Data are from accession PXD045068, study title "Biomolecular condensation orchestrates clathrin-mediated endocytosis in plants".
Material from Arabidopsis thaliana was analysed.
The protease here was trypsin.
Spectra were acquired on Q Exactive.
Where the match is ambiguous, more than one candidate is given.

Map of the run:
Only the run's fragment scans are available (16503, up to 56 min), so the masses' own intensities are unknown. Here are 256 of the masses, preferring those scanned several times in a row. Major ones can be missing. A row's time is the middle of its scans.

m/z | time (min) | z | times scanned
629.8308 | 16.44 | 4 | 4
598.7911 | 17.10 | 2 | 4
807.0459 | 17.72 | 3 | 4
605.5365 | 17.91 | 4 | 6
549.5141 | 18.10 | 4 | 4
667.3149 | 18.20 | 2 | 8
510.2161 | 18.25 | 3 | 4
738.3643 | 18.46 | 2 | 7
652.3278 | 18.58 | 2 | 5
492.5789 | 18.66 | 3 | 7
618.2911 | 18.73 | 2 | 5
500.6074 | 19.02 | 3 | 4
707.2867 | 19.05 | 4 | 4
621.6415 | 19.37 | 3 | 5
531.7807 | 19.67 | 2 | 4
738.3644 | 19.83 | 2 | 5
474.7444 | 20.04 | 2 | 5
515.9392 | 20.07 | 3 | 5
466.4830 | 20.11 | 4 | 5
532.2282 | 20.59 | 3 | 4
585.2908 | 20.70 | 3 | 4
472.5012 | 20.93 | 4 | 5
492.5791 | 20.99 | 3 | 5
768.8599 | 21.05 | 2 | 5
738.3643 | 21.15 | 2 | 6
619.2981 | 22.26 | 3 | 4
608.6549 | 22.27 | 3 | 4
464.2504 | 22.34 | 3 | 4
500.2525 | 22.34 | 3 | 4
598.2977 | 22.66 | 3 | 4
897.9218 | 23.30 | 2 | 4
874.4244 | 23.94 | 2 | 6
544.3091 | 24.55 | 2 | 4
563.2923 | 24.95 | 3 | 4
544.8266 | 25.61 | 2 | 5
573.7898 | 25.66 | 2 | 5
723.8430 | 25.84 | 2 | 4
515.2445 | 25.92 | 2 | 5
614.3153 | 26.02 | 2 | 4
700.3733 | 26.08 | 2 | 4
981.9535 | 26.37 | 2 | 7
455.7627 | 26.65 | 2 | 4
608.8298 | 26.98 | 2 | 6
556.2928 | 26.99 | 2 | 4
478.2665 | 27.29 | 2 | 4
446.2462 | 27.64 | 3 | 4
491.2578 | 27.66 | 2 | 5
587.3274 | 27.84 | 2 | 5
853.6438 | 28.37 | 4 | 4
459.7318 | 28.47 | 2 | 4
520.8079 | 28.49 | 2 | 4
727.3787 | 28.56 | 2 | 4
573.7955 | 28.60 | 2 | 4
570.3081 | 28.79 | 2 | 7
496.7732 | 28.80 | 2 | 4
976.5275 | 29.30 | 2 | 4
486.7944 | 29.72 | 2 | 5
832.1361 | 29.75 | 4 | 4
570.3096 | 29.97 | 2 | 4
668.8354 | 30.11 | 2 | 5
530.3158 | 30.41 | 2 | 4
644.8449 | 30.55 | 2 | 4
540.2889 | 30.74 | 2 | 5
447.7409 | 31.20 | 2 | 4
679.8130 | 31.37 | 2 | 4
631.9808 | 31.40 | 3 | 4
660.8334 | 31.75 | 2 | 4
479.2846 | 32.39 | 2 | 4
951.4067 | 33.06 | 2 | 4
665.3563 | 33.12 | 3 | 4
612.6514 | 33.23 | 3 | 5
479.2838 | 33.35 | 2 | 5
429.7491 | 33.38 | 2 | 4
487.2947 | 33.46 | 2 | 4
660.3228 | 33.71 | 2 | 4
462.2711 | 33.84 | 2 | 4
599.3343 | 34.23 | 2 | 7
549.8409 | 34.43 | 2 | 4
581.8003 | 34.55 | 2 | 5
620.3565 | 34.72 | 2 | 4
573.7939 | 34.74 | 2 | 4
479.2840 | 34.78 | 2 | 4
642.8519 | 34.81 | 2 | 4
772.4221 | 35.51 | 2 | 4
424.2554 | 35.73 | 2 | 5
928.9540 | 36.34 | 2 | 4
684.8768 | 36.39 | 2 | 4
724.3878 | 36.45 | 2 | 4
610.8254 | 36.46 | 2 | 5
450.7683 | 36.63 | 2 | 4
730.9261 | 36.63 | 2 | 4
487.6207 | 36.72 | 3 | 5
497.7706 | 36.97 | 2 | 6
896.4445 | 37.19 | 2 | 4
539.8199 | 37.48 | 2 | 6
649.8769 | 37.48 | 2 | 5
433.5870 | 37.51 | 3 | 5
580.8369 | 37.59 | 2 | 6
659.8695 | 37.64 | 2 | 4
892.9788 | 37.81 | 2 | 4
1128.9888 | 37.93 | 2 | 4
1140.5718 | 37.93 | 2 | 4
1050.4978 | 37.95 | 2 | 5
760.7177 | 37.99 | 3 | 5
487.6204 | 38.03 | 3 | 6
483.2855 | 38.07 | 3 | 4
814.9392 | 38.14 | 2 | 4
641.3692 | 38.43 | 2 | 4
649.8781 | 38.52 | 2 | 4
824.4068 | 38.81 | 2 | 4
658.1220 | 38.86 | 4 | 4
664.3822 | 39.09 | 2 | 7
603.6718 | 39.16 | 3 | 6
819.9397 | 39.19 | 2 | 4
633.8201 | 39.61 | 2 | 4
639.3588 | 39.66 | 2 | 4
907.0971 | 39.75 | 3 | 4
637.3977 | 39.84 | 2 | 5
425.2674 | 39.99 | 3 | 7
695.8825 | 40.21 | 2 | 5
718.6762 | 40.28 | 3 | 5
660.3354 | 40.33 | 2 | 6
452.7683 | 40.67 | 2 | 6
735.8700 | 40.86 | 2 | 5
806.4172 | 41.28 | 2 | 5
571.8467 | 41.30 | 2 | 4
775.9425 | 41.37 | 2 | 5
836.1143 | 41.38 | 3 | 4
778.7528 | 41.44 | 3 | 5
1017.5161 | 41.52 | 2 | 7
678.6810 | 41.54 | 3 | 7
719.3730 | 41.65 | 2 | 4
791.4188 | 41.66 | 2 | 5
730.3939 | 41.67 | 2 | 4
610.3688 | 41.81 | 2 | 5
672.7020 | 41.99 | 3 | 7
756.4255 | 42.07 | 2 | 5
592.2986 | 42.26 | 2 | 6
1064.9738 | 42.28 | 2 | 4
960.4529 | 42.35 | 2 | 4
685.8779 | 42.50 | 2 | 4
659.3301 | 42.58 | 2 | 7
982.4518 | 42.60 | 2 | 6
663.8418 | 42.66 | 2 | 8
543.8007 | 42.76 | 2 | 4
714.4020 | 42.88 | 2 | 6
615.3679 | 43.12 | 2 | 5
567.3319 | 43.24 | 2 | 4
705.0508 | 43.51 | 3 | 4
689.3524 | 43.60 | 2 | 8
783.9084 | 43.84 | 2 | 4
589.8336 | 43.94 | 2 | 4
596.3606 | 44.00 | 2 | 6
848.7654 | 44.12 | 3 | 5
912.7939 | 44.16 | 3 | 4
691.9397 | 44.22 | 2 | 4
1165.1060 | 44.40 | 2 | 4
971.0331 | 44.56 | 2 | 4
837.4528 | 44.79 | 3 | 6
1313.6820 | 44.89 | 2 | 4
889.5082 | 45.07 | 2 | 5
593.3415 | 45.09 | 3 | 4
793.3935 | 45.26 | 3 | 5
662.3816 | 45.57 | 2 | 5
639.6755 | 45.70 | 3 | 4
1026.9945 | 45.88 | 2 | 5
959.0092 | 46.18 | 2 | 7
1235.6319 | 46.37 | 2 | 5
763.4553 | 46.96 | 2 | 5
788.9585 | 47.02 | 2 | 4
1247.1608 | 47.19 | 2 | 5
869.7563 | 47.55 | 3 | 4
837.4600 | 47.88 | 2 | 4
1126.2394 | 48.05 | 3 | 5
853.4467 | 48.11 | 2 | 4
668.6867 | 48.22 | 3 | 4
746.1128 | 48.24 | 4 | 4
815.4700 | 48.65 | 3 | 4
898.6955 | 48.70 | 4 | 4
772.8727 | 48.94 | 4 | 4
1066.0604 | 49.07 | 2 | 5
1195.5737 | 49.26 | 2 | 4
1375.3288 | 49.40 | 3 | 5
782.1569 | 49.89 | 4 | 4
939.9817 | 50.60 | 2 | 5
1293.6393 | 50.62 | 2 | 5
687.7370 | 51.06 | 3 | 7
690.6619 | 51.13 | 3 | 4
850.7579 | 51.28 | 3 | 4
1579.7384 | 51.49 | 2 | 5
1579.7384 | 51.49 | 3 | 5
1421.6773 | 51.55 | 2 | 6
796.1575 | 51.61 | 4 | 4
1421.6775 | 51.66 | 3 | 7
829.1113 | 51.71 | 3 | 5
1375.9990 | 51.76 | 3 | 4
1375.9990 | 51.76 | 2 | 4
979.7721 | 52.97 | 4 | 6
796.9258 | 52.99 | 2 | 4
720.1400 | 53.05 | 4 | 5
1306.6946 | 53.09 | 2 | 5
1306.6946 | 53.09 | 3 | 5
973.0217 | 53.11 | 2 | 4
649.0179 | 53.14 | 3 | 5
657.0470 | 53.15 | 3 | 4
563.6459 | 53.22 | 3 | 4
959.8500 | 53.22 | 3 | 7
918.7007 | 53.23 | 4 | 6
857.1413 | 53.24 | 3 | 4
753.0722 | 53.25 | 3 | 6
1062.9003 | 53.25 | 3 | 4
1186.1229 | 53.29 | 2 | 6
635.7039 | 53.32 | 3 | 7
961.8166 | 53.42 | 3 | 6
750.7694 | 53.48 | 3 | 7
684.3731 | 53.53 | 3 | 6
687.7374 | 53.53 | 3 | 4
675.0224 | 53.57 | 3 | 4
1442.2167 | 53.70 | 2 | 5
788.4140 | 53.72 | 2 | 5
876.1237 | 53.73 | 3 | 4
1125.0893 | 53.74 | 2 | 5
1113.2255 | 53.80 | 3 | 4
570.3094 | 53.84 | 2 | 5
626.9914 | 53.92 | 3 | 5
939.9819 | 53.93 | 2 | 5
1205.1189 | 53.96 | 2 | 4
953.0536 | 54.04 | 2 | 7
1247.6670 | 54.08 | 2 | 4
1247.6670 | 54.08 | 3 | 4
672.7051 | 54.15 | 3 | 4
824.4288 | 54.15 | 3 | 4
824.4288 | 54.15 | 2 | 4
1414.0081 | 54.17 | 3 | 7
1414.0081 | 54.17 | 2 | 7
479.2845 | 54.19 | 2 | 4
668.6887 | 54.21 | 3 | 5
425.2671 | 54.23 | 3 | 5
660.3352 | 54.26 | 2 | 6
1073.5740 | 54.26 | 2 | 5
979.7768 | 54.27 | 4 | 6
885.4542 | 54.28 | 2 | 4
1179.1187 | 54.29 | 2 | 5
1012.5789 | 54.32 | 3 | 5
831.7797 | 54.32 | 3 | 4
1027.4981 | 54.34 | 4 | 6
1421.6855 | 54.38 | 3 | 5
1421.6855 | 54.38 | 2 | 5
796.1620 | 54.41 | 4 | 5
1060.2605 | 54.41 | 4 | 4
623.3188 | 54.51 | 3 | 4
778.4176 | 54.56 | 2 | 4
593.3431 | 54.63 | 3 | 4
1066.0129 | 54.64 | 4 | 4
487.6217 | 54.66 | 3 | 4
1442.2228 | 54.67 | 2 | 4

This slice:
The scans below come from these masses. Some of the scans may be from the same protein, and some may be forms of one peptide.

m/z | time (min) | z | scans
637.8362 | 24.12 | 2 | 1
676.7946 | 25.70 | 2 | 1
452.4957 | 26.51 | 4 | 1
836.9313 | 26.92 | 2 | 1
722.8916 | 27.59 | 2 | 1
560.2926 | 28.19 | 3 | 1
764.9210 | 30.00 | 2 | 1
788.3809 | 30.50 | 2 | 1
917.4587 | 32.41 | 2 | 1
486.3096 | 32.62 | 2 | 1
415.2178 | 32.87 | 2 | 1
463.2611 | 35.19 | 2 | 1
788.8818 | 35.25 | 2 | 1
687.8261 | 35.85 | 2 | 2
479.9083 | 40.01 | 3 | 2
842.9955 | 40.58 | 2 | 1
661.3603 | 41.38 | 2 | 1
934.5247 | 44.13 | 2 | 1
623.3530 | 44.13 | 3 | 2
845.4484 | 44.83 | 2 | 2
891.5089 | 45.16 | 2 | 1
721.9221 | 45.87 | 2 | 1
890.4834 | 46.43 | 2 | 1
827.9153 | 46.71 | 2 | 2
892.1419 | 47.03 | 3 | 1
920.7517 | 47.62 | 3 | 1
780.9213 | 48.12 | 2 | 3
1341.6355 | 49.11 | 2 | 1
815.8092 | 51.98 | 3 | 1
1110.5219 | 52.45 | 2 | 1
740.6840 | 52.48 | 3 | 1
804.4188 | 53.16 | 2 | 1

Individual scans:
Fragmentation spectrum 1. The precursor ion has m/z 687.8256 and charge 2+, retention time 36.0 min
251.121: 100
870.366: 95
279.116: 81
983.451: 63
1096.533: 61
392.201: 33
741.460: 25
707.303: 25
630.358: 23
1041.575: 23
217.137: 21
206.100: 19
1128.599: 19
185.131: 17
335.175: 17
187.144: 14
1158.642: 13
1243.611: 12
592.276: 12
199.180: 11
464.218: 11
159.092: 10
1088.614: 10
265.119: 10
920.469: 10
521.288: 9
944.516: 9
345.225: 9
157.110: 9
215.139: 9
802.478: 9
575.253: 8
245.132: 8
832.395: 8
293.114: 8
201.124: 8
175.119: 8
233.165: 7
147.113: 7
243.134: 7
ID: MFLIYDQEGMK (confidence 99%)
From: Inositol-tetrakisphosphate 1-kinase 1 (ITPK1, Q9SBA5)
Fragment ions:
* 147.11 = y1
* 251.12 = a2
* 279.12 = b2
* 335.18 = y3
* 392.20 = b3
* 464.22 = y4
* 575.25 = y5-NH3
* 592.28 = y5
* 707.30 = y6
* 870.37 = y7
* 983.45 = y8
* 1096.53 = y9
* 1243.61 = y10

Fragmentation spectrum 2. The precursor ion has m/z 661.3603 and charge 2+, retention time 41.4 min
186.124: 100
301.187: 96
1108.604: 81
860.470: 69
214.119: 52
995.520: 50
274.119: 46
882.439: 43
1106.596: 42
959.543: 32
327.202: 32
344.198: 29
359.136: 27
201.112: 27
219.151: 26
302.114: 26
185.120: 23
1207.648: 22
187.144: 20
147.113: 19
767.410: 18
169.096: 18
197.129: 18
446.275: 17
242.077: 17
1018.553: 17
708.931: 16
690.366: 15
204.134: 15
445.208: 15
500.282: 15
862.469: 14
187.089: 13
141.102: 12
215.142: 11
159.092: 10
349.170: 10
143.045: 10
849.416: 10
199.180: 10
ID: NVLLDSAYWLK (confidence 99%)
From: FDM5 (AXX17_At1g75690, A0A178WF73)
Fragment ions:
* 147.11 = y1
* 159.09 = immonium W
* 186.12 = a2
* 214.12 = b2
* 327.20 = b3
* 446.28 = y3
* 767.41 = y6
* 882.44 = y7
* 995.52 = y8
* 1108.60 = y9
Probably mixed in: DWGVDVFTVPGK (2+, m/z 660.33): y2 204.13, y3 301.19, b2 302.11, b3 359.14, y8 862.47, y10 1018.55

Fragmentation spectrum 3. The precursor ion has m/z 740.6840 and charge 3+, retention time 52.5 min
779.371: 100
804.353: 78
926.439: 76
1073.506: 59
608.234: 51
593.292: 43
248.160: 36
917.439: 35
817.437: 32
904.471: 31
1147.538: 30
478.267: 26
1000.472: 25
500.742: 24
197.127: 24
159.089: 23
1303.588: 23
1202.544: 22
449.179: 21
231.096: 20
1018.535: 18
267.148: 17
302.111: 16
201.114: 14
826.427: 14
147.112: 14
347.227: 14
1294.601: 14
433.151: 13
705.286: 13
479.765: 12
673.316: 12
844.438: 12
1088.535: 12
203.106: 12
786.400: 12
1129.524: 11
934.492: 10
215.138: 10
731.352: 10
ID: MPSYEPVLTEFFWDMVTK (confidence 98%)
From: Inositol-tetrakisphosphate 1-kinase 1 (ITPK1, Q9SBA5)
Fragment ions:
* 147.11 = y1
* 159.09 = immonium W
* 197.13 = int PV
* 215.14 = int LT
* 231.10 = int TE
* 248.16 = y2
* 302.11 = int WD
* 347.23 = y3
* 433.15 = int WDM
* 449.18 = int FWD
* 478.27 = y4
* 593.29 = y5
* 608.23 = b5
* 673.32 = int PSYEPV
* 705.29 = b6
* 779.37 = y6
* 804.35 = b7
* 917.44 = b8
* 926.44 = y7
* 1000.47 = b9-H2O
* 1073.51 = y8
* 1129.52 = b10-H2O
* 1147.54 = b10
* 1202.54 = y9
* 1294.60 = b11
* 1303.59 = y10

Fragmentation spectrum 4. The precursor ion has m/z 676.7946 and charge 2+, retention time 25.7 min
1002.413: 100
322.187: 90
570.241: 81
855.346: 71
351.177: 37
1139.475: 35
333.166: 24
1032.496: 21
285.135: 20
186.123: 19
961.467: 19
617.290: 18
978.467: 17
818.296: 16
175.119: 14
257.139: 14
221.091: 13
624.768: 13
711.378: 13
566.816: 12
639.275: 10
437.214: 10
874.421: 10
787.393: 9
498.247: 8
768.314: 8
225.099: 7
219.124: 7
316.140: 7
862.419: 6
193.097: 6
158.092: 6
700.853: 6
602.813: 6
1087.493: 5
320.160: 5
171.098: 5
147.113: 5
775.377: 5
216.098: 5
ID: NVHFSESDDFR (confidence 99%)
From: Transcription regulator (NOT1, F4HVV6)
Fragment ions:
* 158.09 = y1-NH3
* 175.12 = y1
* 186.12 = a2
* 257.14 = int HF-CO
* 285.14 = int HF
* 322.19 = y2
* 333.17 = b3-H2O
* 351.18 = b3
* 437.21 = y3
* 498.25 = b4
* 570.24 = y9 2+
* 639.28 = y5
* 768.31 = y6
* 855.35 = y7
* 1002.41 = y8
* 1139.48 = y9
Probably mixed in: GYVASSGLPDETR (2+, m/z 676.32): b2 221.09, b3 320.16, y5 617.29, y7 787.39, y8 874.42, y10 1032.50

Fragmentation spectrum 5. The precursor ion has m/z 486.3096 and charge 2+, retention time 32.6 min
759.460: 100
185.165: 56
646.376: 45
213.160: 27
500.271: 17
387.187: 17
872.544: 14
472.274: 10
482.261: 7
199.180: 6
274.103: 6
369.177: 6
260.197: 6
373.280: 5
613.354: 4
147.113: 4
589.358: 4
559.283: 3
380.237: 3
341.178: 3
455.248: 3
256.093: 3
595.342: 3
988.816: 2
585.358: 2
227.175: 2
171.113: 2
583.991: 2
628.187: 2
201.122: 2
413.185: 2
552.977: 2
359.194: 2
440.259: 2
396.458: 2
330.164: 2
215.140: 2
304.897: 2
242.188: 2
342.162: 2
ID: VLLGSELIK (confidence 99%)
From: Transcription regulator (NOT1, F4HVV6)
Fragment ions:
* 147.11 = y1
* 171.11 = int LG
* 185.17 = a2
* 199.18 = int LL-CO
* 213.16 = b2
* 227.18 = int LL
* 242.19 = y2-H2O
* 256.09 = int GSE-H2O
* 260.20 = y2
* 274.10 = int GSE
* 330.16 = int SEL
* 373.28 = y3
* 380.24 = y7 2+
* 387.19 = int LGSE
* 589.36 = y5
* 646.38 = y6
* 759.46 = y7
* 872.54 = y8

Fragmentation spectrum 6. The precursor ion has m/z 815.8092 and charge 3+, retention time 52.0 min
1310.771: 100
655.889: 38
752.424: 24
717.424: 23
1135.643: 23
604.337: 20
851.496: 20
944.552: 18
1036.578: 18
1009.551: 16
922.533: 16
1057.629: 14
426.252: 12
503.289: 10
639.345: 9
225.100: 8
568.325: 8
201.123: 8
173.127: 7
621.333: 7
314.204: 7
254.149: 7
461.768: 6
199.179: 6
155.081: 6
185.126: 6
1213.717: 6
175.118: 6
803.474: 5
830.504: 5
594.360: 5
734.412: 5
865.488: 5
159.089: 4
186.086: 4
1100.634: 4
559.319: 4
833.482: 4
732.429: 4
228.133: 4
ID: SHTLSLLVANVPGVLNLITGAISR (confidence 99%)
From: Acetolactate synthase small subunit 2, chloroplastic (AHASS2, Q9FFF4)
Fragment ions:
* 155.08 = int PG
* 173.13 = int LS-CO
* 175.12 = y1
* 185.13 = int AI
* 186.09 = int AN
* 201.12 = int LS
* 225.10 = b2
* 228.13 = int LN
* 254.15 = int VPG
* 314.20 = int LSL
* 426.25 = b8 2+
* 461.77 = b9 2+
* 503.29 = y5
* 559.32 = b11-H2O 2+
* 568.33 = b11 2+
* 594.36 = int PGVLNL
* 604.34 = y6
* 621.33 = b6-H2O
* 639.35 = b6
* 655.89 = y13 2+
* 717.42 = y7
* 734.41 = b7-H2O
* 752.42 = b7
* 830.50 = y8
* 833.48 = b8-H2O
* 851.50 = b8
* 922.53 = b9
* 944.55 = y9
* 1036.58 = b10
* 1057.63 = y10
* 1135.64 = b11
* 1213.72 = y12
* 1310.77 = y13

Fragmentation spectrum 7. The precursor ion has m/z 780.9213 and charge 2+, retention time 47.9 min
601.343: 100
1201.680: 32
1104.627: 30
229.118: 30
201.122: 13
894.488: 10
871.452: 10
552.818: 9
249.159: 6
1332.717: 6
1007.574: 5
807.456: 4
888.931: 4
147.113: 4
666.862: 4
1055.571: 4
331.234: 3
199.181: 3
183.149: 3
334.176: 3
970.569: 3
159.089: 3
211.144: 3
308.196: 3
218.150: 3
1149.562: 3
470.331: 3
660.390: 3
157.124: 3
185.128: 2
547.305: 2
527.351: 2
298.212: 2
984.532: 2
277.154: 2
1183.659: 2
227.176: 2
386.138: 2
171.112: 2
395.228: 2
ID: VEMPPLSFLTDLAK (confidence 99%)
From: Inositol-tetrakisphosphate 1-kinase 1 (ITPK1, Q9SBA5)
Fragment ions:
* 147.11 = y1
* 183.15 = int PL-CO
* 185.13 = int LA
* 201.12 = a2
* 211.14 = int PL
* 218.15 = y2
* 229.12 = b2
* 308.20 = int PPL
* 331.23 = y3
* 395.23 = y7-H2O 2+
* 547.31 = y5
* 552.82 = y10 2+
* 601.34 = y11 2+
* 660.39 = y6
* 666.86 = y12 2+
* 807.46 = y7
* 894.49 = y8
* 1007.57 = y9
* 1104.63 = y10
* 1183.66 = y11-H2O
* 1201.68 = y11
* 1332.72 = y12

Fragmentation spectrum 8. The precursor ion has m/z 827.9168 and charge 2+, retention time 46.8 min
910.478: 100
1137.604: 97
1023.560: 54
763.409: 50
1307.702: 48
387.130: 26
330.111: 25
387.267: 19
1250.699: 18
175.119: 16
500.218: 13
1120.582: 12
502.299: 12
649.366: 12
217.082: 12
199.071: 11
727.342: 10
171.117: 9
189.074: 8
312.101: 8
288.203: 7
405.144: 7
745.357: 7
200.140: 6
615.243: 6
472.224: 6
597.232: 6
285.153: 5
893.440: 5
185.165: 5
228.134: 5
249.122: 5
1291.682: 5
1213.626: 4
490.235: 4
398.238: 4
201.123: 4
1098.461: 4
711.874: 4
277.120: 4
ID: ESMGLNLFNFDVIR (confidence 99%)
From: Inositol-tetrakisphosphate 1-kinase 1 (ITPK1, Q9SBA5)
Fragment ions:
* 175.12 = y1
* 199.07 = b2-H2O
* 200.14 = int LN-CO
* 217.08 = b2
* 228.13 = int LN
* 285.15 = int GLN
* 288.20 = y2
* 330.11 = b3-H2O
* 387.13 = b4-H2O
* 387.27 = y3
* 398.24 = int GLNL
* 405.14 = b4
* 500.22 = b5-H2O
* 502.30 = y4
* 615.24 = b6-NH3
* 649.37 = y5
* 727.34 = b7-H2O
* 745.36 = b7
* 763.41 = y6
* 910.48 = y7
* 1023.56 = y8
* 1120.58 = y9-NH3
* 1137.60 = y9
* 1250.70 = y10
* 1307.70 = y11

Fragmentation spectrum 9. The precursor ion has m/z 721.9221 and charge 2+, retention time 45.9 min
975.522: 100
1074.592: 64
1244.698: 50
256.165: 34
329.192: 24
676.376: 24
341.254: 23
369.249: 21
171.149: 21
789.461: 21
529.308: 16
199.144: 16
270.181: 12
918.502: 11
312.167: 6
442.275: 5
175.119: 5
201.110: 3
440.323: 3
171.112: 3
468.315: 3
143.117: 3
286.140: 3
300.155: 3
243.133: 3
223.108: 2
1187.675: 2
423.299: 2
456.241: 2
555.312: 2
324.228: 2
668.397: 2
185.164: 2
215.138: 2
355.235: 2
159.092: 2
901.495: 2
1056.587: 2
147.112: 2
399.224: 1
ID: VVGLVGELFSLPGR (confidence 99%)
From: Sister chromatid cohesion protein PDS5 homolog A (PDS5A, B6EUB3)
Fragment ions:
* 143.12 = int GL-CO
* 171.11 = int GL
* 171.15 = a2
* 175.12 = y1
* 199.14 = b2
* 215.14 = int EL-CO
* 243.13 = int EL
* 256.17 = b3
* 270.18 = int VGL
* 286.14 = int VGE
* 300.16 = int GEL
* 312.17 = y3-NH3
* 329.19 = y3
* 341.25 = a4
* 369.25 = b4
* 399.22 = int LVGE
* 440.32 = a5
* 442.28 = y4
* 468.32 = b5
* 529.31 = y5
* 676.38 = y6
* 789.46 = y7
* 918.50 = y8
* 975.52 = y9
* 1056.59 = y10-H2O
* 1074.59 = y10
* 1187.68 = y11
* 1244.70 = y12

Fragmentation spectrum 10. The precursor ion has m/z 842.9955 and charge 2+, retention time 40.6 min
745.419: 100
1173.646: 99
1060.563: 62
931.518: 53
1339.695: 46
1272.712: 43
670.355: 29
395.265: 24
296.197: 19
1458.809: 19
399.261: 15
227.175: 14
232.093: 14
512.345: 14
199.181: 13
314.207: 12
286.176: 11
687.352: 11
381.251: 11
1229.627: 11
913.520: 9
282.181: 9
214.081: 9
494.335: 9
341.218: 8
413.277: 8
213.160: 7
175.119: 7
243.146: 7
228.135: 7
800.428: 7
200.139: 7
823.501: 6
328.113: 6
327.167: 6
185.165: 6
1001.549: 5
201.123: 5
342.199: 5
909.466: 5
ID: ILSVVLESVPVSSSIR (confidence 99%)
From: Transcription regulator (NOT1, F4HVV6)
Fragment ions:
* 175.12 = y1
* 185.17 = int VL-CO
* 199.18 = a2
* 201.12 = int LS
* 213.16 = int VL
* 227.18 = b2
* 286.18 = int SVV
* 296.20 = b3-H2O
* 314.21 = b3
* 342.20 = int VLE
* 395.27 = b4-H2O
* 399.26 = int LSVV
* 413.28 = b4
* 494.34 = b5-H2O
* 512.35 = b5
* 745.42 = y7
* 931.52 = y9
* 1060.56 = y10
* 1173.65 = y11
* 1272.71 = y12
* 1458.81 = y14

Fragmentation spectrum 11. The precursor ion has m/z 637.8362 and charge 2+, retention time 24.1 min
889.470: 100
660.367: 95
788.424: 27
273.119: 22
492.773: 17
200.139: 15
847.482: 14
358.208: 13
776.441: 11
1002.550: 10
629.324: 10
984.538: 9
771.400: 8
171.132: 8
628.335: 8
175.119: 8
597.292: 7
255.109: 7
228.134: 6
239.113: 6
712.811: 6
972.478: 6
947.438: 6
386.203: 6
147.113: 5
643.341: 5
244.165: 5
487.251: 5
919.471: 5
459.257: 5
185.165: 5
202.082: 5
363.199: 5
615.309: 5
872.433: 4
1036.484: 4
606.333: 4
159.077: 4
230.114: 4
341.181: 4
ID: ASNITQPSLSTR (confidence 99%)
From: Transcription regulator (NOT1, F4HVV6)
Fragment ions:
* 159.08 = b2
* 175.12 = y1
* 200.14 = int NI-CO
* 202.08 = int SN
* 228.13 = int NI
* 230.11 = int TQ
* 255.11 = b3-H2O
* 273.12 = b3
* 358.21 = a4
* 363.20 = y3
* 386.20 = b4
* 459.26 = y4-NH3
* 487.25 = b5
* 492.77 = y9-H2O 2+
* 615.31 = b6
* 629.32 = prec-NH3 2+
* 643.34 = y6-NH3
* 660.37 = y6
* 771.40 = y7-NH3
* 788.42 = y7
* 889.47 = y8
* 984.54 = y9-H2O
* 1002.55 = y9

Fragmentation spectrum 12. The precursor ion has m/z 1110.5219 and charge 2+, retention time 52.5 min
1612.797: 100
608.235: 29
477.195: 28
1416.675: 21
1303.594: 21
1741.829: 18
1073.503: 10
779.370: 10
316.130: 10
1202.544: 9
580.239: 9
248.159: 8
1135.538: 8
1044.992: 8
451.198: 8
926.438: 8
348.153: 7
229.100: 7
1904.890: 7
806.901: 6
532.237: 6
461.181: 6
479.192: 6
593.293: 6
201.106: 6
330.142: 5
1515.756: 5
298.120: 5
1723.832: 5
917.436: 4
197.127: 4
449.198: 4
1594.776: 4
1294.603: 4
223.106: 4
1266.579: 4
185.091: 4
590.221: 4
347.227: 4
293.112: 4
Same neutral mass as scan 3, at another charge and at about the same time. Recurring here: that scan's y2, y3, y5, y6, y7, y8, y9 and y10.
ID: MPSYEPVLTEFFWDMVTK (confidence 99%)
From: Inositol-tetrakisphosphate 1-kinase 1 (ITPK1, Q9SBA5)
Fragment ions:
* 185.09 = int PS
* 197.13 = int PV
* 201.11 = a2
* 229.10 = b2
* 248.16 = y2
* 293.11 = int YE
* 298.12 = b3-H2O
* 316.13 = b3
* 330.14 = int PSY-H2O
* 347.23 = y3
* 348.15 = int PSY
* 451.20 = a4
* 461.18 = b4-H2O
* 477.20 = int PSYE
* 479.19 = b4
* 580.24 = a5
* 590.22 = b5-H2O
* 593.29 = y5
* 608.24 = b5
* 779.37 = y6
* 806.90 = y13 2+
* 917.44 = b8
* 926.44 = y7
* 1044.99 = y17 2+
* 1073.50 = y8
* 1202.54 = y9
* 1294.60 = b11
* 1303.59 = y10
* 1416.68 = y11
* 1515.76 = y12
* 1594.78 = y13-H2O
* 1612.80 = y13
* 1723.83 = y14-H2O
* 1741.83 = y14
* 1904.89 = y15

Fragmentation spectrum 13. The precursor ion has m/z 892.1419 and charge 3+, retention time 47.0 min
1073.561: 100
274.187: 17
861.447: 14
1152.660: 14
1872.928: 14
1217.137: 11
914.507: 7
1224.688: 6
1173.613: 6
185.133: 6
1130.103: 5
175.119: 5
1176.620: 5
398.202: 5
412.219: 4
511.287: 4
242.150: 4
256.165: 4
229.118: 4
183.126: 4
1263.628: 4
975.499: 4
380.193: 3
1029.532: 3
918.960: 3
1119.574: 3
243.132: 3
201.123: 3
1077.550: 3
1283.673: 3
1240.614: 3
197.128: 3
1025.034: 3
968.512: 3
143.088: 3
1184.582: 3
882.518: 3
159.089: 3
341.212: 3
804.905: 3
ID: AAVSSIPVLDLPLVDDRDVYFDVR (confidence 99%)
From: J domain-containing protein (C24_LOCUS20393, A0A5S9XZ91)
Fragment ions:
* 175.12 = y1
* 197.13 = int PV
* 201.12 = int SI
* 229.12 = int LD
* 242.15 = b3
* 274.19 = y2
* 398.20 = b5-H2O
* 511.29 = b6-H2O
* 804.91 = y13 2+
* 861.45 = y14 2+
* 918.96 = y15 2+
* 975.50 = y16 2+
* 1025.03 = y17 2+
* 1073.56 = y18 2+
* 1130.10 = y19 2+
* 1173.61 = y20 2+
* 1217.14 = y21 2+

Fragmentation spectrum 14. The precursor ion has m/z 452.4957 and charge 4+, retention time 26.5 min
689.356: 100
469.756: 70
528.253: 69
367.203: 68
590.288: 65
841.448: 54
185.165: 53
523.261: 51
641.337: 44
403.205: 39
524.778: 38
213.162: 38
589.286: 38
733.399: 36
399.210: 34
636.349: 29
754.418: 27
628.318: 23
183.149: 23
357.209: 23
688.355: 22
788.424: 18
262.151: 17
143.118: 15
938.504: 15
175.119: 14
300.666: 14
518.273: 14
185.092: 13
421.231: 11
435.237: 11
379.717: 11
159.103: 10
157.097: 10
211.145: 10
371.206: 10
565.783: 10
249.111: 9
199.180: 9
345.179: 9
ID: KQHSFIQPSLIEHSR (confidence 99%)
From: Inositol-tetrakisphosphate 1-kinase 1 (ITPK1, Q9SBA5)
Fragment ions:
* 175.12 = y1
* 262.15 = y2
* 371.21 = b6 2+
* 399.21 = y3
* 421.23 = y7 2+
* 435.24 = b7 2+
* 469.76 = y8 2+
* 518.27 = b9-H2O 2+
* 524.78 = y9-H2O 2+
* 528.25 = y4
* 628.32 = b5
* 641.34 = y5
* 754.42 = y6
* 841.45 = y7
* 938.50 = y8

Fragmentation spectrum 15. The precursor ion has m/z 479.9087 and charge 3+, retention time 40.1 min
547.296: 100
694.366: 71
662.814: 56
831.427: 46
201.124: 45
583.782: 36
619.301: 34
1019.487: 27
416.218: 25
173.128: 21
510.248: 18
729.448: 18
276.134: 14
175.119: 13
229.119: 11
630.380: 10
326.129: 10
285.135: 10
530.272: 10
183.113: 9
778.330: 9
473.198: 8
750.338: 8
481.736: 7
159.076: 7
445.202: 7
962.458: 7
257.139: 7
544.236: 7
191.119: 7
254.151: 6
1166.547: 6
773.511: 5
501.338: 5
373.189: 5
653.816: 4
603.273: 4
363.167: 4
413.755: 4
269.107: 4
ID: LSAFGMHFPFQR (confidence 99%)
From: Transcription regulator (NOT1, F4HVV6)
Fragment ions:
* 159.08 = int SA
* 173.13 = a2
* 175.12 = y1
* 183.11 = b2-H2O
* 201.12 = b2
* 254.15 = b3-H2O
* 257.14 = int HF-CO
* 269.11 = int MH
* 276.13 = int FQ
* 285.14 = int HF
* 326.13 = int GMH
* 363.17 = int SAFG
* 373.19 = int PFQ
* 416.22 = y6 2+
* 473.20 = int FGMH
* 481.74 = y7 2+
* 510.25 = y8 2+
* 530.27 = y4-NH3
* 547.30 = y4
* 583.78 = y9 2+
* 619.30 = y10 2+
* 653.82 = y11-H2O 2+
* 662.81 = y11 2+
* 694.37 = y5
* 831.43 = y6
* 962.46 = y7
* 1019.49 = y8
* 1166.55 = y9

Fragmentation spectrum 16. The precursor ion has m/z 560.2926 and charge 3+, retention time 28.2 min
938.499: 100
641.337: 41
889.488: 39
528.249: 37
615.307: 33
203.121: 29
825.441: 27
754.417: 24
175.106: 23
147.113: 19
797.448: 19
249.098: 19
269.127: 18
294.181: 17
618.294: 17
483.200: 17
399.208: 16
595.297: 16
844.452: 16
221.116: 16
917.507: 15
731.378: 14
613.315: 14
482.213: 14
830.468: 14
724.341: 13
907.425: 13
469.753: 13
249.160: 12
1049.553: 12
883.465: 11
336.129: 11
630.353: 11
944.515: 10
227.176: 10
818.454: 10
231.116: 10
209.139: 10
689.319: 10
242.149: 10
Compared with scan 14, this peptide measures about 128.10 Da lighter. Shared peaks include that scan's y3, y4, y5, y6, y8 and y8 2+.
ID: QHSFIQPSLIEHSR (confidence 90%)
From: Inositol-tetrakisphosphate 1-kinase 1 (ITPK1, Q9SBA5)
Fragment ions:
* 227.18 = int LI
* 242.15 = int IQ
* 249.10 = b2-NH3
* 336.13 = b3-NH3
* 399.21 = y3
* 469.75 = y8 2+
* 482.21 = b4-H2O
* 483.20 = b4-NH3
* 528.25 = y4
* 595.30 = b5-H2O
* 641.34 = y5
* 724.34 = b6-NH3
* 754.42 = y6
* 938.50 = y8

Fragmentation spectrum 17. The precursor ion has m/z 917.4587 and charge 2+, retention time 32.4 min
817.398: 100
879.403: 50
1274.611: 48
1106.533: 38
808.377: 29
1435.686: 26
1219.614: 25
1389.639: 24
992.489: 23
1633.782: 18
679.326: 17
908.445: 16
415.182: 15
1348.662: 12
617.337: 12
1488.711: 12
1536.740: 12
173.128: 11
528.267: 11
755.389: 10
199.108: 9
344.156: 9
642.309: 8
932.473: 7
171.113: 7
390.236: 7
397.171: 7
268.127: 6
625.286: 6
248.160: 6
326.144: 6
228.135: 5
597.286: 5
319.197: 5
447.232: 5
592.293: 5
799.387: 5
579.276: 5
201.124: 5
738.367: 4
ID: SLPTSELNLAESSDAATK (confidence 99%)
From: Transcription regulator (NOT1, F4HVV6)
Fragment ions:
* 171.11 = int PT-CO
* 173.13 = a2
* 199.11 = int PT
* 201.12 = b2
* 228.14 = int LN
* 248.16 = y2
* 319.20 = y3
* 390.24 = y4
* 415.18 = int PTSE
* 528.27 = int PTSEL
* 592.29 = y6
* 597.29 = b6-H2O
* 642.31 = int PTSELN
* 679.33 = y7
* 808.38 = y8
* 817.40 = y16 2+
* 879.40 = y9
* 908.45 = prec-H2O 2+
* 992.49 = y10
* 1106.53 = y11
* 1219.61 = y12
* 1348.66 = y13
* 1435.69 = y14
* 1536.74 = y15
* 1633.78 = y16

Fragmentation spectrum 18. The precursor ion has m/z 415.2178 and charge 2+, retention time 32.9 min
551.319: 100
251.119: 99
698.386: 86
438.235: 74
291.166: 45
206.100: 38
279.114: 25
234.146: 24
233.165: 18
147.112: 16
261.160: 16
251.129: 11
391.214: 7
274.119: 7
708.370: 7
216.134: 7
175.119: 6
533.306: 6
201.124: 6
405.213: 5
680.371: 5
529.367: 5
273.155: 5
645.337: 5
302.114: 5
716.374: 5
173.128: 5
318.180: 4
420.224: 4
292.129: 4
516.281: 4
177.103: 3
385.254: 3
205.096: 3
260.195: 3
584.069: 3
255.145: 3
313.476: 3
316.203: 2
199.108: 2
ID: MFLFGSK (confidence 99%)
From: Transcription regulator (NOT1, F4HVV6)
Fragment ions:
* 147.11 = y1
* 177.10 = int FG-CO
* 205.10 = int FG
* 216.13 = y2-H2O
* 233.17 = int FL-CO
* 234.15 = y2
* 251.12 = a2
* 261.16 = int FL
* 273.16 = y3-H2O
* 274.12 = int FGS-H2O
* 279.11 = b2
* 291.17 = y3
* 292.13 = int FGS
* 318.18 = int LFG
* 405.21 = int LFGS
* 420.22 = y4-H2O
* 438.24 = y4
* 533.31 = y5-H2O
* 551.32 = y5
* 680.37 = y6-H2O
* 698.39 = y6

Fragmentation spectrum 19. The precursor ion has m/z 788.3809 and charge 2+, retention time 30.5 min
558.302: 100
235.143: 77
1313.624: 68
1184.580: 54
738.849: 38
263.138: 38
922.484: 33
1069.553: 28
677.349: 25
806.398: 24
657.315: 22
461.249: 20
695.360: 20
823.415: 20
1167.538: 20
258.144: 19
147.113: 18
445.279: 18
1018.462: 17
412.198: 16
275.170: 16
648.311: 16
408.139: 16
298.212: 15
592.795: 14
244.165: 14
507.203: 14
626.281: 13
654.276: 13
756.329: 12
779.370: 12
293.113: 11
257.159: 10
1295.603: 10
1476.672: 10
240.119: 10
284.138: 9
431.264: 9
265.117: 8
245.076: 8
ID: VYEDFVQHPWQK (confidence 99%)
From: Transcription regulator (NOT1, F4HVV6)
Fragment ions:
* 147.11 = y1
* 235.14 = a2
* 245.08 = int ED
* 257.16 = y2-H2O
* 258.14 = y2-NH3
* 263.14 = b2
* 265.12 = int YE-CO
* 275.17 = y2
* 284.14 = int PW
* 293.11 = int YE
* 408.14 = int YED
* 412.20 = int PWQ
* 461.25 = y3
* 507.20 = b4
* 558.30 = y4
* 592.80 = y9 2+
* 626.28 = a5
* 648.31 = y10-H2O 2+
* 654.28 = b5
* 657.32 = y10 2+
* 695.36 = y5
* 738.85 = y11 2+
* 779.37 = prec-H2O 2+
* 806.40 = y6-NH3
* 823.42 = y6
* 922.48 = y7
* 1018.46 = b8
* 1069.55 = y8
* 1184.58 = y9
* 1295.60 = y10-H2O
* 1313.62 = y10
* 1476.67 = y11

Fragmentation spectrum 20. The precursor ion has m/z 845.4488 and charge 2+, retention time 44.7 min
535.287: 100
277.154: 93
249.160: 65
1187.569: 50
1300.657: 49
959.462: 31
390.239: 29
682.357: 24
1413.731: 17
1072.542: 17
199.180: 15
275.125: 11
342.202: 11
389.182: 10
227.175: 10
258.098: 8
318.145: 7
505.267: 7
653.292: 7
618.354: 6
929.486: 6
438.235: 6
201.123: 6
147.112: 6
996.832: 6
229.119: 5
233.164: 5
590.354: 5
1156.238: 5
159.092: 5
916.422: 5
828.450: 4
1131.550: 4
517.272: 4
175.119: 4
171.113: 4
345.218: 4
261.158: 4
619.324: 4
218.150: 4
ID: YLIIDINYFPGYAK (confidence 99%)
From: Inositol-tetrakisphosphate 1-kinase 1 (ITPK1, Q9SBA5)
Fragment ions:
* 147.11 = y1
* 199.18 = int LI-CO
* 201.12 = y2-NH3
* 218.15 = y2
* 227.18 = int LI
* 229.12 = int ID
* 249.16 = a2
* 277.15 = b2
* 318.15 = int PGY
* 342.20 = int IID
* 389.18 = int PGYA
* 390.24 = b3
* 438.24 = y4
* 535.29 = y5
* 590.35 = a5
* 618.35 = b5
* 682.36 = y6
* 828.45 = b7-NH3
* 959.46 = y8
* 1072.54 = y9
* 1187.57 = y10
* 1300.66 = y11
* 1413.73 = y12

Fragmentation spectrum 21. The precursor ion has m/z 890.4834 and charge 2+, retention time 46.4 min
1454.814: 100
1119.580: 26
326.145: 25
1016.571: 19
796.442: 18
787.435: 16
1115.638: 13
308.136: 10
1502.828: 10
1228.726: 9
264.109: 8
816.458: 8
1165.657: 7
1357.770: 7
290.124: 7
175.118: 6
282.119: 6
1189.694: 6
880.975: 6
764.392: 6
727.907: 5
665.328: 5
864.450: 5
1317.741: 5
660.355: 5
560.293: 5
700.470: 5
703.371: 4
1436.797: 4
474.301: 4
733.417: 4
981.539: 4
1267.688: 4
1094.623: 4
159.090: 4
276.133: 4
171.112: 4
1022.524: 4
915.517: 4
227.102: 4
ID: STHPELVTVIEQALSR (confidence 99%)
From: Transcription regulator (NOT1, F4HVV6)
Fragment ions:
* 175.12 = y1
* 227.10 = int PE
* 308.14 = b3-H2O
* 326.15 = b3
* 665.33 = b6
* 703.37 = y6
* 727.91 = y13 2+
* 764.39 = b7
* 787.44 = y14-H2O 2+
* 796.44 = y14 2+
* 816.46 = y7
* 915.52 = y8
* 1016.57 = y9
* 1115.64 = y10
* 1228.73 = y11
* 1357.77 = y12
* 1436.80 = y13-H2O
* 1454.81 = y13

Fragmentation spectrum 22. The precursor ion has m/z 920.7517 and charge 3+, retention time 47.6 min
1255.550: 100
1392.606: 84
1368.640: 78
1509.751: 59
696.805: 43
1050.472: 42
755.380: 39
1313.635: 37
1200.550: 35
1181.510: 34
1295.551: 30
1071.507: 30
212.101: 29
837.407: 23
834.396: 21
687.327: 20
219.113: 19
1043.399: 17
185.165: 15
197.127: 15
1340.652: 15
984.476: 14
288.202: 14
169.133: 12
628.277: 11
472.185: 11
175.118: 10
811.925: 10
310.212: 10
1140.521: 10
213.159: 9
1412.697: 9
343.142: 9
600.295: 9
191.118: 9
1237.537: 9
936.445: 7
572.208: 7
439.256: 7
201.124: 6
ID: VIENLDHDGFDIPNMESFSFFMR (confidence 99%)
From: Transcription regulator (NOT1, F4HVV6)
Fragment ions:
* 175.12 = y1
* 185.17 = a2
* 212.10 = int PN
* 213.16 = b2
* 343.14 = int PNM
* 472.19 = int PNME
* 600.30 = y4
* 628.28 = b11 2+
* 687.33 = y5
* 696.81 = y11 2+
* 834.40 = y6
* 936.45 = b8
* 1050.47 = y8
* 1140.52 = b10
* 1181.51 = y9
* 1237.54 = b11-H2O
* 1255.55 = b11
* 1295.55 = y10
* 1340.65 = a12
* 1368.64 = b12
* 1392.61 = y11

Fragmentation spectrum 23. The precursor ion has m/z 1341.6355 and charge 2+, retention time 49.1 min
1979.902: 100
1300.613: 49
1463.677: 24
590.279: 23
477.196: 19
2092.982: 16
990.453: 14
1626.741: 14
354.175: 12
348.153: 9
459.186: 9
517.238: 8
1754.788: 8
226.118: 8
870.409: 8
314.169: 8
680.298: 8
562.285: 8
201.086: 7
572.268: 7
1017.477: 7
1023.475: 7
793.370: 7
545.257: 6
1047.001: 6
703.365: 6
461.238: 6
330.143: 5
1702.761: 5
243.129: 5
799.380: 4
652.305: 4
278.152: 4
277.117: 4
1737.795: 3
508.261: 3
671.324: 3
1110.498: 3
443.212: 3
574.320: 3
ID: EFAEILPQQYYPWFAQYMVMK (confidence 99%)
From: Transcription regulator (NOT1, F4HVV6)
Fragment ions:
* 201.09 = int AE
* 226.12 = int PQ
* 277.12 = b2
* 278.15 = y2
* 314.17 = int AEI
* 330.14 = b3-H2O
* 348.15 = b3
* 354.18 = int PQQ
* 459.19 = b4-H2O
* 461.24 = int FAEI
* 477.20 = b4
* 508.26 = y4
* 517.24 = int PQQY
* 562.29 = a5
* 572.27 = b5-H2O
* 590.28 = b5
* 671.32 = y5
* 680.30 = int PQQYY
* 703.37 = b6
* 799.38 = y6
* 870.41 = y7
* 990.45 = y15 2+
* 1017.48 = y8
* 1047.00 = y16 2+
* 1300.61 = y10
* 1463.68 = y11
* 1626.74 = y12
* 1754.79 = y13
* 1979.90 = y15
* 2092.98 = y16

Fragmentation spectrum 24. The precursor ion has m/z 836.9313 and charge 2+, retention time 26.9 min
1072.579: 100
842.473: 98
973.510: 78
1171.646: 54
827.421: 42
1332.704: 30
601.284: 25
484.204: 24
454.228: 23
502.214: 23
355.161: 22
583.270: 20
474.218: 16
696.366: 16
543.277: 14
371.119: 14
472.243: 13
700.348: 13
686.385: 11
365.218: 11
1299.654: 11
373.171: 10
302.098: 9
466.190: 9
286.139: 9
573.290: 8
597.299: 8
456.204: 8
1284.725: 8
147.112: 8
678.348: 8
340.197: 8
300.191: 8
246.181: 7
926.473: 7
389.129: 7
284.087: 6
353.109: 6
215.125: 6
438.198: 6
ID: EGDSLVVMPNKEQVK (confidence 99%)
From: Eukaryotic peptide chain release factor GTP-binding subunit (AN1_LOCUS1942, A0A654EFW0)
Fragment ions:
* 147.11 = y1
* 246.18 = y2
* 284.09 = b3-H2O
* 300.19 = int SLV
* 302.10 = b3
* 340.20 = int PNK
* 371.12 = b4-H2O
* 373.17 = int GDSL
* 389.13 = b4
* 474.22 = a5
* 484.20 = b5-H2O
* 502.21 = b5
* 573.29 = a6
* 583.27 = b6-H2O
* 597.30 = int PNKEQ
* 601.28 = b6
* 686.39 = y12 2+
* 696.37 = int PNKEQV
* 700.35 = b7
* 842.47 = y7
* 973.51 = y8
* 1072.58 = y9
* 1171.65 = y10
* 1284.73 = y11

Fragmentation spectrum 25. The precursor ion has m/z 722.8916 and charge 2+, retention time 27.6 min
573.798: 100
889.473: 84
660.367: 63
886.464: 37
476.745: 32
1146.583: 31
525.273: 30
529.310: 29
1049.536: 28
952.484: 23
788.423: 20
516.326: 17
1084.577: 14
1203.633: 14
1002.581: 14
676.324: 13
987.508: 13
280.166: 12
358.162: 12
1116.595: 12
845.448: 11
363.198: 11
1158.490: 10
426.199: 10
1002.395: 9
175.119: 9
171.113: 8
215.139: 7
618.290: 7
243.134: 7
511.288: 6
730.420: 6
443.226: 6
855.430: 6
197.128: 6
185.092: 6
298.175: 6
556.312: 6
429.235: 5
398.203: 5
Compared with scan 11, the neutral mass is about 170.11 Da heavier. Recurring here: that scan's y1, y3, y6, y7 and y8. Shifted by that mass: that scan's b3 to 443.23 (b5 here), b4 to 556.31 (b6 here).
ID: LGASNITQPSLSTR (confidence 99%)
From: Transcription regulator (NOT1, F4HVV6)
Fragment ions:
* 171.11 = b2
* 175.12 = y1
* 363.20 = y3
* 426.20 = b5-NH3
* 443.23 = b5
* 556.31 = b6
* 660.37 = y6
* 788.42 = y7
* 889.47 = y8
* 1116.60 = y10
* 1203.63 = y11
Probably mixed in: SPLPPPPNDPVASR (2+, m/z 722.39): b2 185.09, b3 298.18, y5 529.31, y8 855.43, y9 952.48, y10 1049.54, y11 1146.58

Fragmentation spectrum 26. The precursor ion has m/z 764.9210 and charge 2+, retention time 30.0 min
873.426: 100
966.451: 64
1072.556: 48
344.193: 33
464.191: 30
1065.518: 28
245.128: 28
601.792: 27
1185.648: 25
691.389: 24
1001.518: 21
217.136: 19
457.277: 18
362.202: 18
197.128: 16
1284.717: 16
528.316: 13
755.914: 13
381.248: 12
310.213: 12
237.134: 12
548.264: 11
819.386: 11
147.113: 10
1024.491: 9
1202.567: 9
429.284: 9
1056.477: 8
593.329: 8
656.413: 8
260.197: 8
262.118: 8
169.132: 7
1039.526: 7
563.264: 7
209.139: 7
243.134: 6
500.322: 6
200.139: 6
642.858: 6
ID: FPVIAKPLDADGSAK (confidence 99%)
From: Inositol-tetrakisphosphate 1-kinase 1 (ITPK1, Q9SBA5)
Fragment ions:
* 147.11 = y1
* 169.13 = int PV-CO
* 197.13 = int PV
* 200.14 = y2-H2O
* 217.14 = a2
* 245.13 = b2
* 310.21 = int PVI
* 344.19 = b3
* 362.20 = y4
* 381.25 = int PVIA
* 429.28 = a4
* 457.28 = b4
* 500.32 = a5
* 528.32 = b5
* 548.26 = y6
* 593.33 = y12 2+
* 642.86 = y13 2+
* 656.41 = b6
* 691.39 = y14 2+
* 755.91 = prec-H2O 2+
* 873.43 = y9
* 1001.52 = y10
* 1072.56 = y11
* 1185.65 = y12
* 1284.72 = y13
Probably mixed in: YYHVFSEGELER (2+, m/z 764.86): b3 464.19, y7 819.39, y8 966.45, y9 1065.52, y10 1202.57

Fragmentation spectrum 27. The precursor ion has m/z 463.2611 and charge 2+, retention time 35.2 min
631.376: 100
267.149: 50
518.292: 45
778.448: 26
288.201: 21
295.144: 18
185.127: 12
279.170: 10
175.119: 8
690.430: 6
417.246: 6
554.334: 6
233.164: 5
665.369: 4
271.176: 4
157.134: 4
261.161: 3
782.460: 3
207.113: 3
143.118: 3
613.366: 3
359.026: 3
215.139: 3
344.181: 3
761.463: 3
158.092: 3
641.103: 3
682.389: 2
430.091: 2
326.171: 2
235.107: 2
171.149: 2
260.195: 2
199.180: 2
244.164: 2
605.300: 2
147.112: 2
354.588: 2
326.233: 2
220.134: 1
ID: FFITELR (confidence 99%)
From: FDM5 (AXX17_At1g75690, A0A178WF73)
Fragment ions:
* 158.09 = y1-NH3
* 175.12 = y1
* 215.14 = int IT
* 233.16 = int FI-CO
* 261.16 = int FI
* 267.15 = a2
* 271.18 = y2-NH3
* 288.20 = y2
* 295.14 = b2
* 326.17 = int ITE-H2O
* 344.18 = int ITE
* 417.25 = y3
* 518.29 = y4
* 613.37 = y5-H2O
* 631.38 = y5
* 778.45 = y6

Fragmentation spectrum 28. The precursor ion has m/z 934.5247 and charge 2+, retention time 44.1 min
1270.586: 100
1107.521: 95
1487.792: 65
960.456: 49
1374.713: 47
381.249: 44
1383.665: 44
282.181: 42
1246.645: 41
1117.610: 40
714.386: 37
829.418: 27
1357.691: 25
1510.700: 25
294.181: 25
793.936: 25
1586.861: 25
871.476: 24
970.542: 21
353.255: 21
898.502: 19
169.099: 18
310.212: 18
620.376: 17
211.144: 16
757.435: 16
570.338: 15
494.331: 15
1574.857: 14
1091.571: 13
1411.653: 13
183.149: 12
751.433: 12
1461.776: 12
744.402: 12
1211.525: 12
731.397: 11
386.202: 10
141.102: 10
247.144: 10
ID: APIVLQEFVNHGGVIFK (confidence 99%)
From: Inositol-tetrakisphosphate 1-kinase 1 (ITPK1, Q9SBA5)
Fragment ions:
* 141.10 = a2
* 169.10 = b2
* 183.15 = int PI-CO
* 211.14 = int PI
* 247.14 = int FV
* 282.18 = b3
* 294.18 = y2
* 310.21 = int PIV
* 353.26 = a4
* 381.25 = b4
* 494.33 = b5
* 620.38 = y6
* 731.40 = b14 2+
* 744.40 = y13 2+
* 751.43 = b7
* 757.44 = y7
* 793.94 = y14 2+
* 871.48 = y8
* 898.50 = b8
* 970.54 = y9
* 1117.61 = y10
* 1246.65 = y11
* 1357.69 = y12-NH3
* 1374.71 = y12
* 1461.78 = b14
* 1487.79 = y13
* 1574.86 = b15
* 1586.86 = y14
Probably mixed in: VGLSGALYFMDGSPQAVR (2+, m/z 934.47): y5 570.34, y7 714.39, y8 829.42, y9 960.46, y10 1107.52, y11 1270.59, y12 1383.67

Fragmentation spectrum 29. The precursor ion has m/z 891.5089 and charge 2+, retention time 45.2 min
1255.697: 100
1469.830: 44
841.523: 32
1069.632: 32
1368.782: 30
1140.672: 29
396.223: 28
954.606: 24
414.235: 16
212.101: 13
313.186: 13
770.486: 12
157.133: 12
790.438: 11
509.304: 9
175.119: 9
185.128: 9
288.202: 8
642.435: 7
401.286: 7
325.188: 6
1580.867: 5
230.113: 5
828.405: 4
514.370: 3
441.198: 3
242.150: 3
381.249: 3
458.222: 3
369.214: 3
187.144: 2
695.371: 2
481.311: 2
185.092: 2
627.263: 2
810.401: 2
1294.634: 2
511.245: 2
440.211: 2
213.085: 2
ID: AIQTIDADIAQQLLLR (confidence 99%)
From: Transcription regulator (NOT1, F4HVV6)
Fragment ions:
* 157.13 = a2
* 175.12 = y1
* 185.13 = b2
* 212.10 = int QT-H2O
* 230.11 = int QT
* 242.15 = int IQ
* 288.20 = y2
* 313.19 = b3
* 396.22 = b4-H2O
* 401.29 = y3
* 414.24 = b4
* 458.22 = int QTID
* 509.30 = b5-H2O
* 514.37 = y4
* 695.37 = b7-H2O
* 770.49 = y6
* 790.44 = y14-H2O 2+
* 810.40 = b8-H2O
* 828.41 = b8
* 841.52 = y7
* 954.61 = y8
* 1069.63 = y9
* 1140.67 = y10
* 1255.70 = y11
* 1368.78 = y12
* 1469.83 = y13
* 1580.87 = y14-NH3

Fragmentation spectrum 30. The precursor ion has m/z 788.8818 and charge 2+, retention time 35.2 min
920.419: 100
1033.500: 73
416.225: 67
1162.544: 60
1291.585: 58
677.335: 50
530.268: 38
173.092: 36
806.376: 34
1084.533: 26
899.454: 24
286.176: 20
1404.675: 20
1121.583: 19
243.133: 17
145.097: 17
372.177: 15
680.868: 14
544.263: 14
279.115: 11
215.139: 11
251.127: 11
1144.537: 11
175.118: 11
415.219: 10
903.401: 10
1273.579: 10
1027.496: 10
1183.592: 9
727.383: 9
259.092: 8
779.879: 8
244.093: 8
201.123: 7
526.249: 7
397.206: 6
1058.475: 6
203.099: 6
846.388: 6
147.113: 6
ID: TALEELNEFNPSGR (confidence 99%)
From: FDM5 (AXX17_At1g75690, A0A178WF73)
Fragment ions:
* 145.10 = a2
* 173.09 = b2
* 175.12 = y1
* 215.14 = int LE-CO
* 243.13 = int LE
* 244.09 = int NE
* 259.09 = int EE
* 286.18 = b3
* 372.18 = int LEE
* 397.21 = b4-H2O
* 415.22 = b4
* 416.23 = y4
* 526.25 = b5-H2O
* 530.27 = y5
* 544.26 = b5
* 677.34 = y6
* 779.88 = prec-H2O 2+
* 806.38 = y7
* 903.40 = y8-NH3
* 920.42 = y8
* 1033.50 = y9
* 1162.54 = y10
* 1273.58 = y11-H2O
* 1291.59 = y11
* 1404.68 = y12

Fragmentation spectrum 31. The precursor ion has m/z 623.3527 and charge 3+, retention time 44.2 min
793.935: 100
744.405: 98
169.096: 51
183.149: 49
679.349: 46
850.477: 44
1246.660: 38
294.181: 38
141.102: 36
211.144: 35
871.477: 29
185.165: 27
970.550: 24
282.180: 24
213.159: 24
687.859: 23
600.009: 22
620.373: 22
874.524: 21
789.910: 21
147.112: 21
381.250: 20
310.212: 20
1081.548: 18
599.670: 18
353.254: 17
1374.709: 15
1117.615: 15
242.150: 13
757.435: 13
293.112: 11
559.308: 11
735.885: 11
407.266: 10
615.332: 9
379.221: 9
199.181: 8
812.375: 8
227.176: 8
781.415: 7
Same neutral mass as scan 28, in a different charge state and at about the same time. The peaks in common include scan 28's y7, y8, y9, y10, y11, y12, y13 2+ and y14 2+.
ID: APIVLQEFVNHGGVIFK (confidence 99%)
From: Inositol-tetrakisphosphate 1-kinase 1 (ITPK1, Q9SBA5)
Fragment ions:
* 141.10 = a2
* 147.11 = y1
* 169.10 = b2
* 183.15 = int PI-CO
* 185.17 = int IV-CO
* 211.14 = int PI
* 213.16 = int IV
* 242.15 = int LQ
* 282.18 = b3
* 294.18 = y2
* 310.21 = int PIV
* 353.25 = a4
* 379.22 = y7 2+
* 381.25 = b4
* 407.27 = y3
* 559.31 = y10 2+
* 599.67 = y16 3+
* 600.01 = y16 3+ iso1
* 620.37 = y6
* 679.35 = y12-NH3 2+
* 687.86 = y12 2+
* 735.89 = y13-NH3 2+
* 744.41 = y13 2+
* 757.44 = y7
* 793.94 = y14 2+
* 850.48 = y15 2+
* 871.48 = y8
* 970.55 = y9
* 1117.62 = y10
* 1246.66 = y11
* 1374.71 = y12

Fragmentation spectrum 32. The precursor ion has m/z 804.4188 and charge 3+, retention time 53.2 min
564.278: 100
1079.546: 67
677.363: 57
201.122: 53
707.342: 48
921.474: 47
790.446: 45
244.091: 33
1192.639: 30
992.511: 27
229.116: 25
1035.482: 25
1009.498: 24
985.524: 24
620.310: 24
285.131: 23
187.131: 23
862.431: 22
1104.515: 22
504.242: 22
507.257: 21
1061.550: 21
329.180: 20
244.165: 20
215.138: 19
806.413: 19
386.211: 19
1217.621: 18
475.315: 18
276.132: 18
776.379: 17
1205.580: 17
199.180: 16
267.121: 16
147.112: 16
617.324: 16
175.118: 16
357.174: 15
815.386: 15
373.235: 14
ID: DIFQLIVSAFAGLNDVSGPSFGR via the M+1 peak (confidence 90%)
From: Sister chromatid cohesion protein PDS5 homolog A (PDS5A, B6EUB3)
Fragment ions:
* 175.12 = y1
* 201.12 = a2
* 229.12 = b2
* 276.13 = int FAG
* 504.24 = b4
* 617.32 = b5
* 620.31 = y6
* 707.34 = y7
* 806.41 = y8
* 1035.48 = y10
* 1205.58 = y12

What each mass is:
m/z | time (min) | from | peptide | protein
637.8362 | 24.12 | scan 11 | ASNITQPSLSTR | NOT1
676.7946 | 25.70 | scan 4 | NVHFSESDDFR | NOT1
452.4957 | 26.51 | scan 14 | KQHSFIQPSLIEHSR | ITPK1
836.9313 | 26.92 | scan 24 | EGDSLVVMPNKEQVK | Eukaryotic peptide chain release factor GTP-binding subunit (A0A654EFW0)
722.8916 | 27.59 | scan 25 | LGASNITQPSLSTR | NOT1
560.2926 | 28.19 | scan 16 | QHSFIQPSLIEHSR | ITPK1
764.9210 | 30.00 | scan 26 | FPVIAKPLDADGSAK | ITPK1
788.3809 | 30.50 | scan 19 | VYEDFVQHPWQK | NOT1
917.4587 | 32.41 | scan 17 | SLPTSELNLAESSDAATK | NOT1
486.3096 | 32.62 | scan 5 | VLLGSELIK | NOT1
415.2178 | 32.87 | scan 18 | MFLFGSK | NOT1
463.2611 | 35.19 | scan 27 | FFITELR | FDM5 (A0A178WF73)
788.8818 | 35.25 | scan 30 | TALEELNEFNPSGR | FDM5 (A0A178WF73)
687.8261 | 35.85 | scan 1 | MFLIYDQEGMK | ITPK1
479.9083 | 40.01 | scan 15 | LSAFGMHFPFQR | NOT1
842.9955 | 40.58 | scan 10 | ILSVVLESVPVSSSIR | NOT1
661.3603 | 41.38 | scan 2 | NVLLDSAYWLK | FDM5 (A0A178WF73)
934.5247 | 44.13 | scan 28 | APIVLQEFVNHGGVIFK | ITPK1
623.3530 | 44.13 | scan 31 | APIVLQEFVNHGGVIFK | ITPK1
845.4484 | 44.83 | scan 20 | YLIIDINYFPGYAK | ITPK1
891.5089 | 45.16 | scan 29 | AIQTIDADIAQQLLLR | NOT1
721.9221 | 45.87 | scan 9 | VVGLVGELFSLPGR | PDS5A
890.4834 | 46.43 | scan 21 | STHPELVTVIEQALSR | NOT1
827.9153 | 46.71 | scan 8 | ESMGLNLFNFDVIR | ITPK1
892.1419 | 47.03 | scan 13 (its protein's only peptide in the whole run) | AAVSSIPVLDLPLVDDRDVYFDVR | J domain-containing protein (A0A5S9XZ91) (rests on one peptide)
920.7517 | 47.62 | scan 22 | VIENLDHDGFDIPNMESFSFFMR | NOT1
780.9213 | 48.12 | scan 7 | VEMPPLSFLTDLAK | ITPK1
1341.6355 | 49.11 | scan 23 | EFAEILPQQYYPWFAQYMVMK | NOT1
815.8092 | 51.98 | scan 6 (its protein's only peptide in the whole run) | SHTLSLLVANVPGVLNLITGAISR | AHASS2 (rests on one peptide)
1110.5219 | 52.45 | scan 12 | MPSYEPVLTEFFWDMVTK | ITPK1
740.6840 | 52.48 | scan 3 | MPSYEPVLTEFFWDMVTK | ITPK1
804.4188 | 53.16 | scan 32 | DIFQLIVSAFAGLNDVSGPSFGR via the M+1 peak | PDS5A

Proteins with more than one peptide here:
- Scans 1, 3, 7, 8, 12, 14, 16, 20, 26, 28 and 31: 9 peptides of Inositol-tetrakisphosphate 1-kinase 1 (ITPK1, Q9SBA5). These scans cover residues 19-33, 140-154, 158-168, 172-188, 246-259, 263-276 and 284-315 of its 319 residues.
- Scans 2, 27 and 30: 3 peptides of FDM5 (AXX17_At1g75690, A0A178WF73). These scans cover residues 137-147, 483-489 and 585-598 of its 634 residues.
- Scans 4, 5, 10, 11, 15, 17, 18, 19, 21, 22, 23, 25 and 29: 13 peptides of Transcription regulator (NOT1, F4HVV6). These scans cover residues 383-405, 585-600, 638-648, 823-829, 856-871, 1024-1044, 1082-1090, 1334-1345, 1464-1479, 1522-1533, 1618-1635 and 1653-1666 of its 2431 residues.
- Scans 9 and 32: 2 peptides of Sister chromatid cohesion protein PDS5 homolog A (PDS5A, B6EUB3). These scans cover residues 100-122 and 285-298 of its 1605 residues.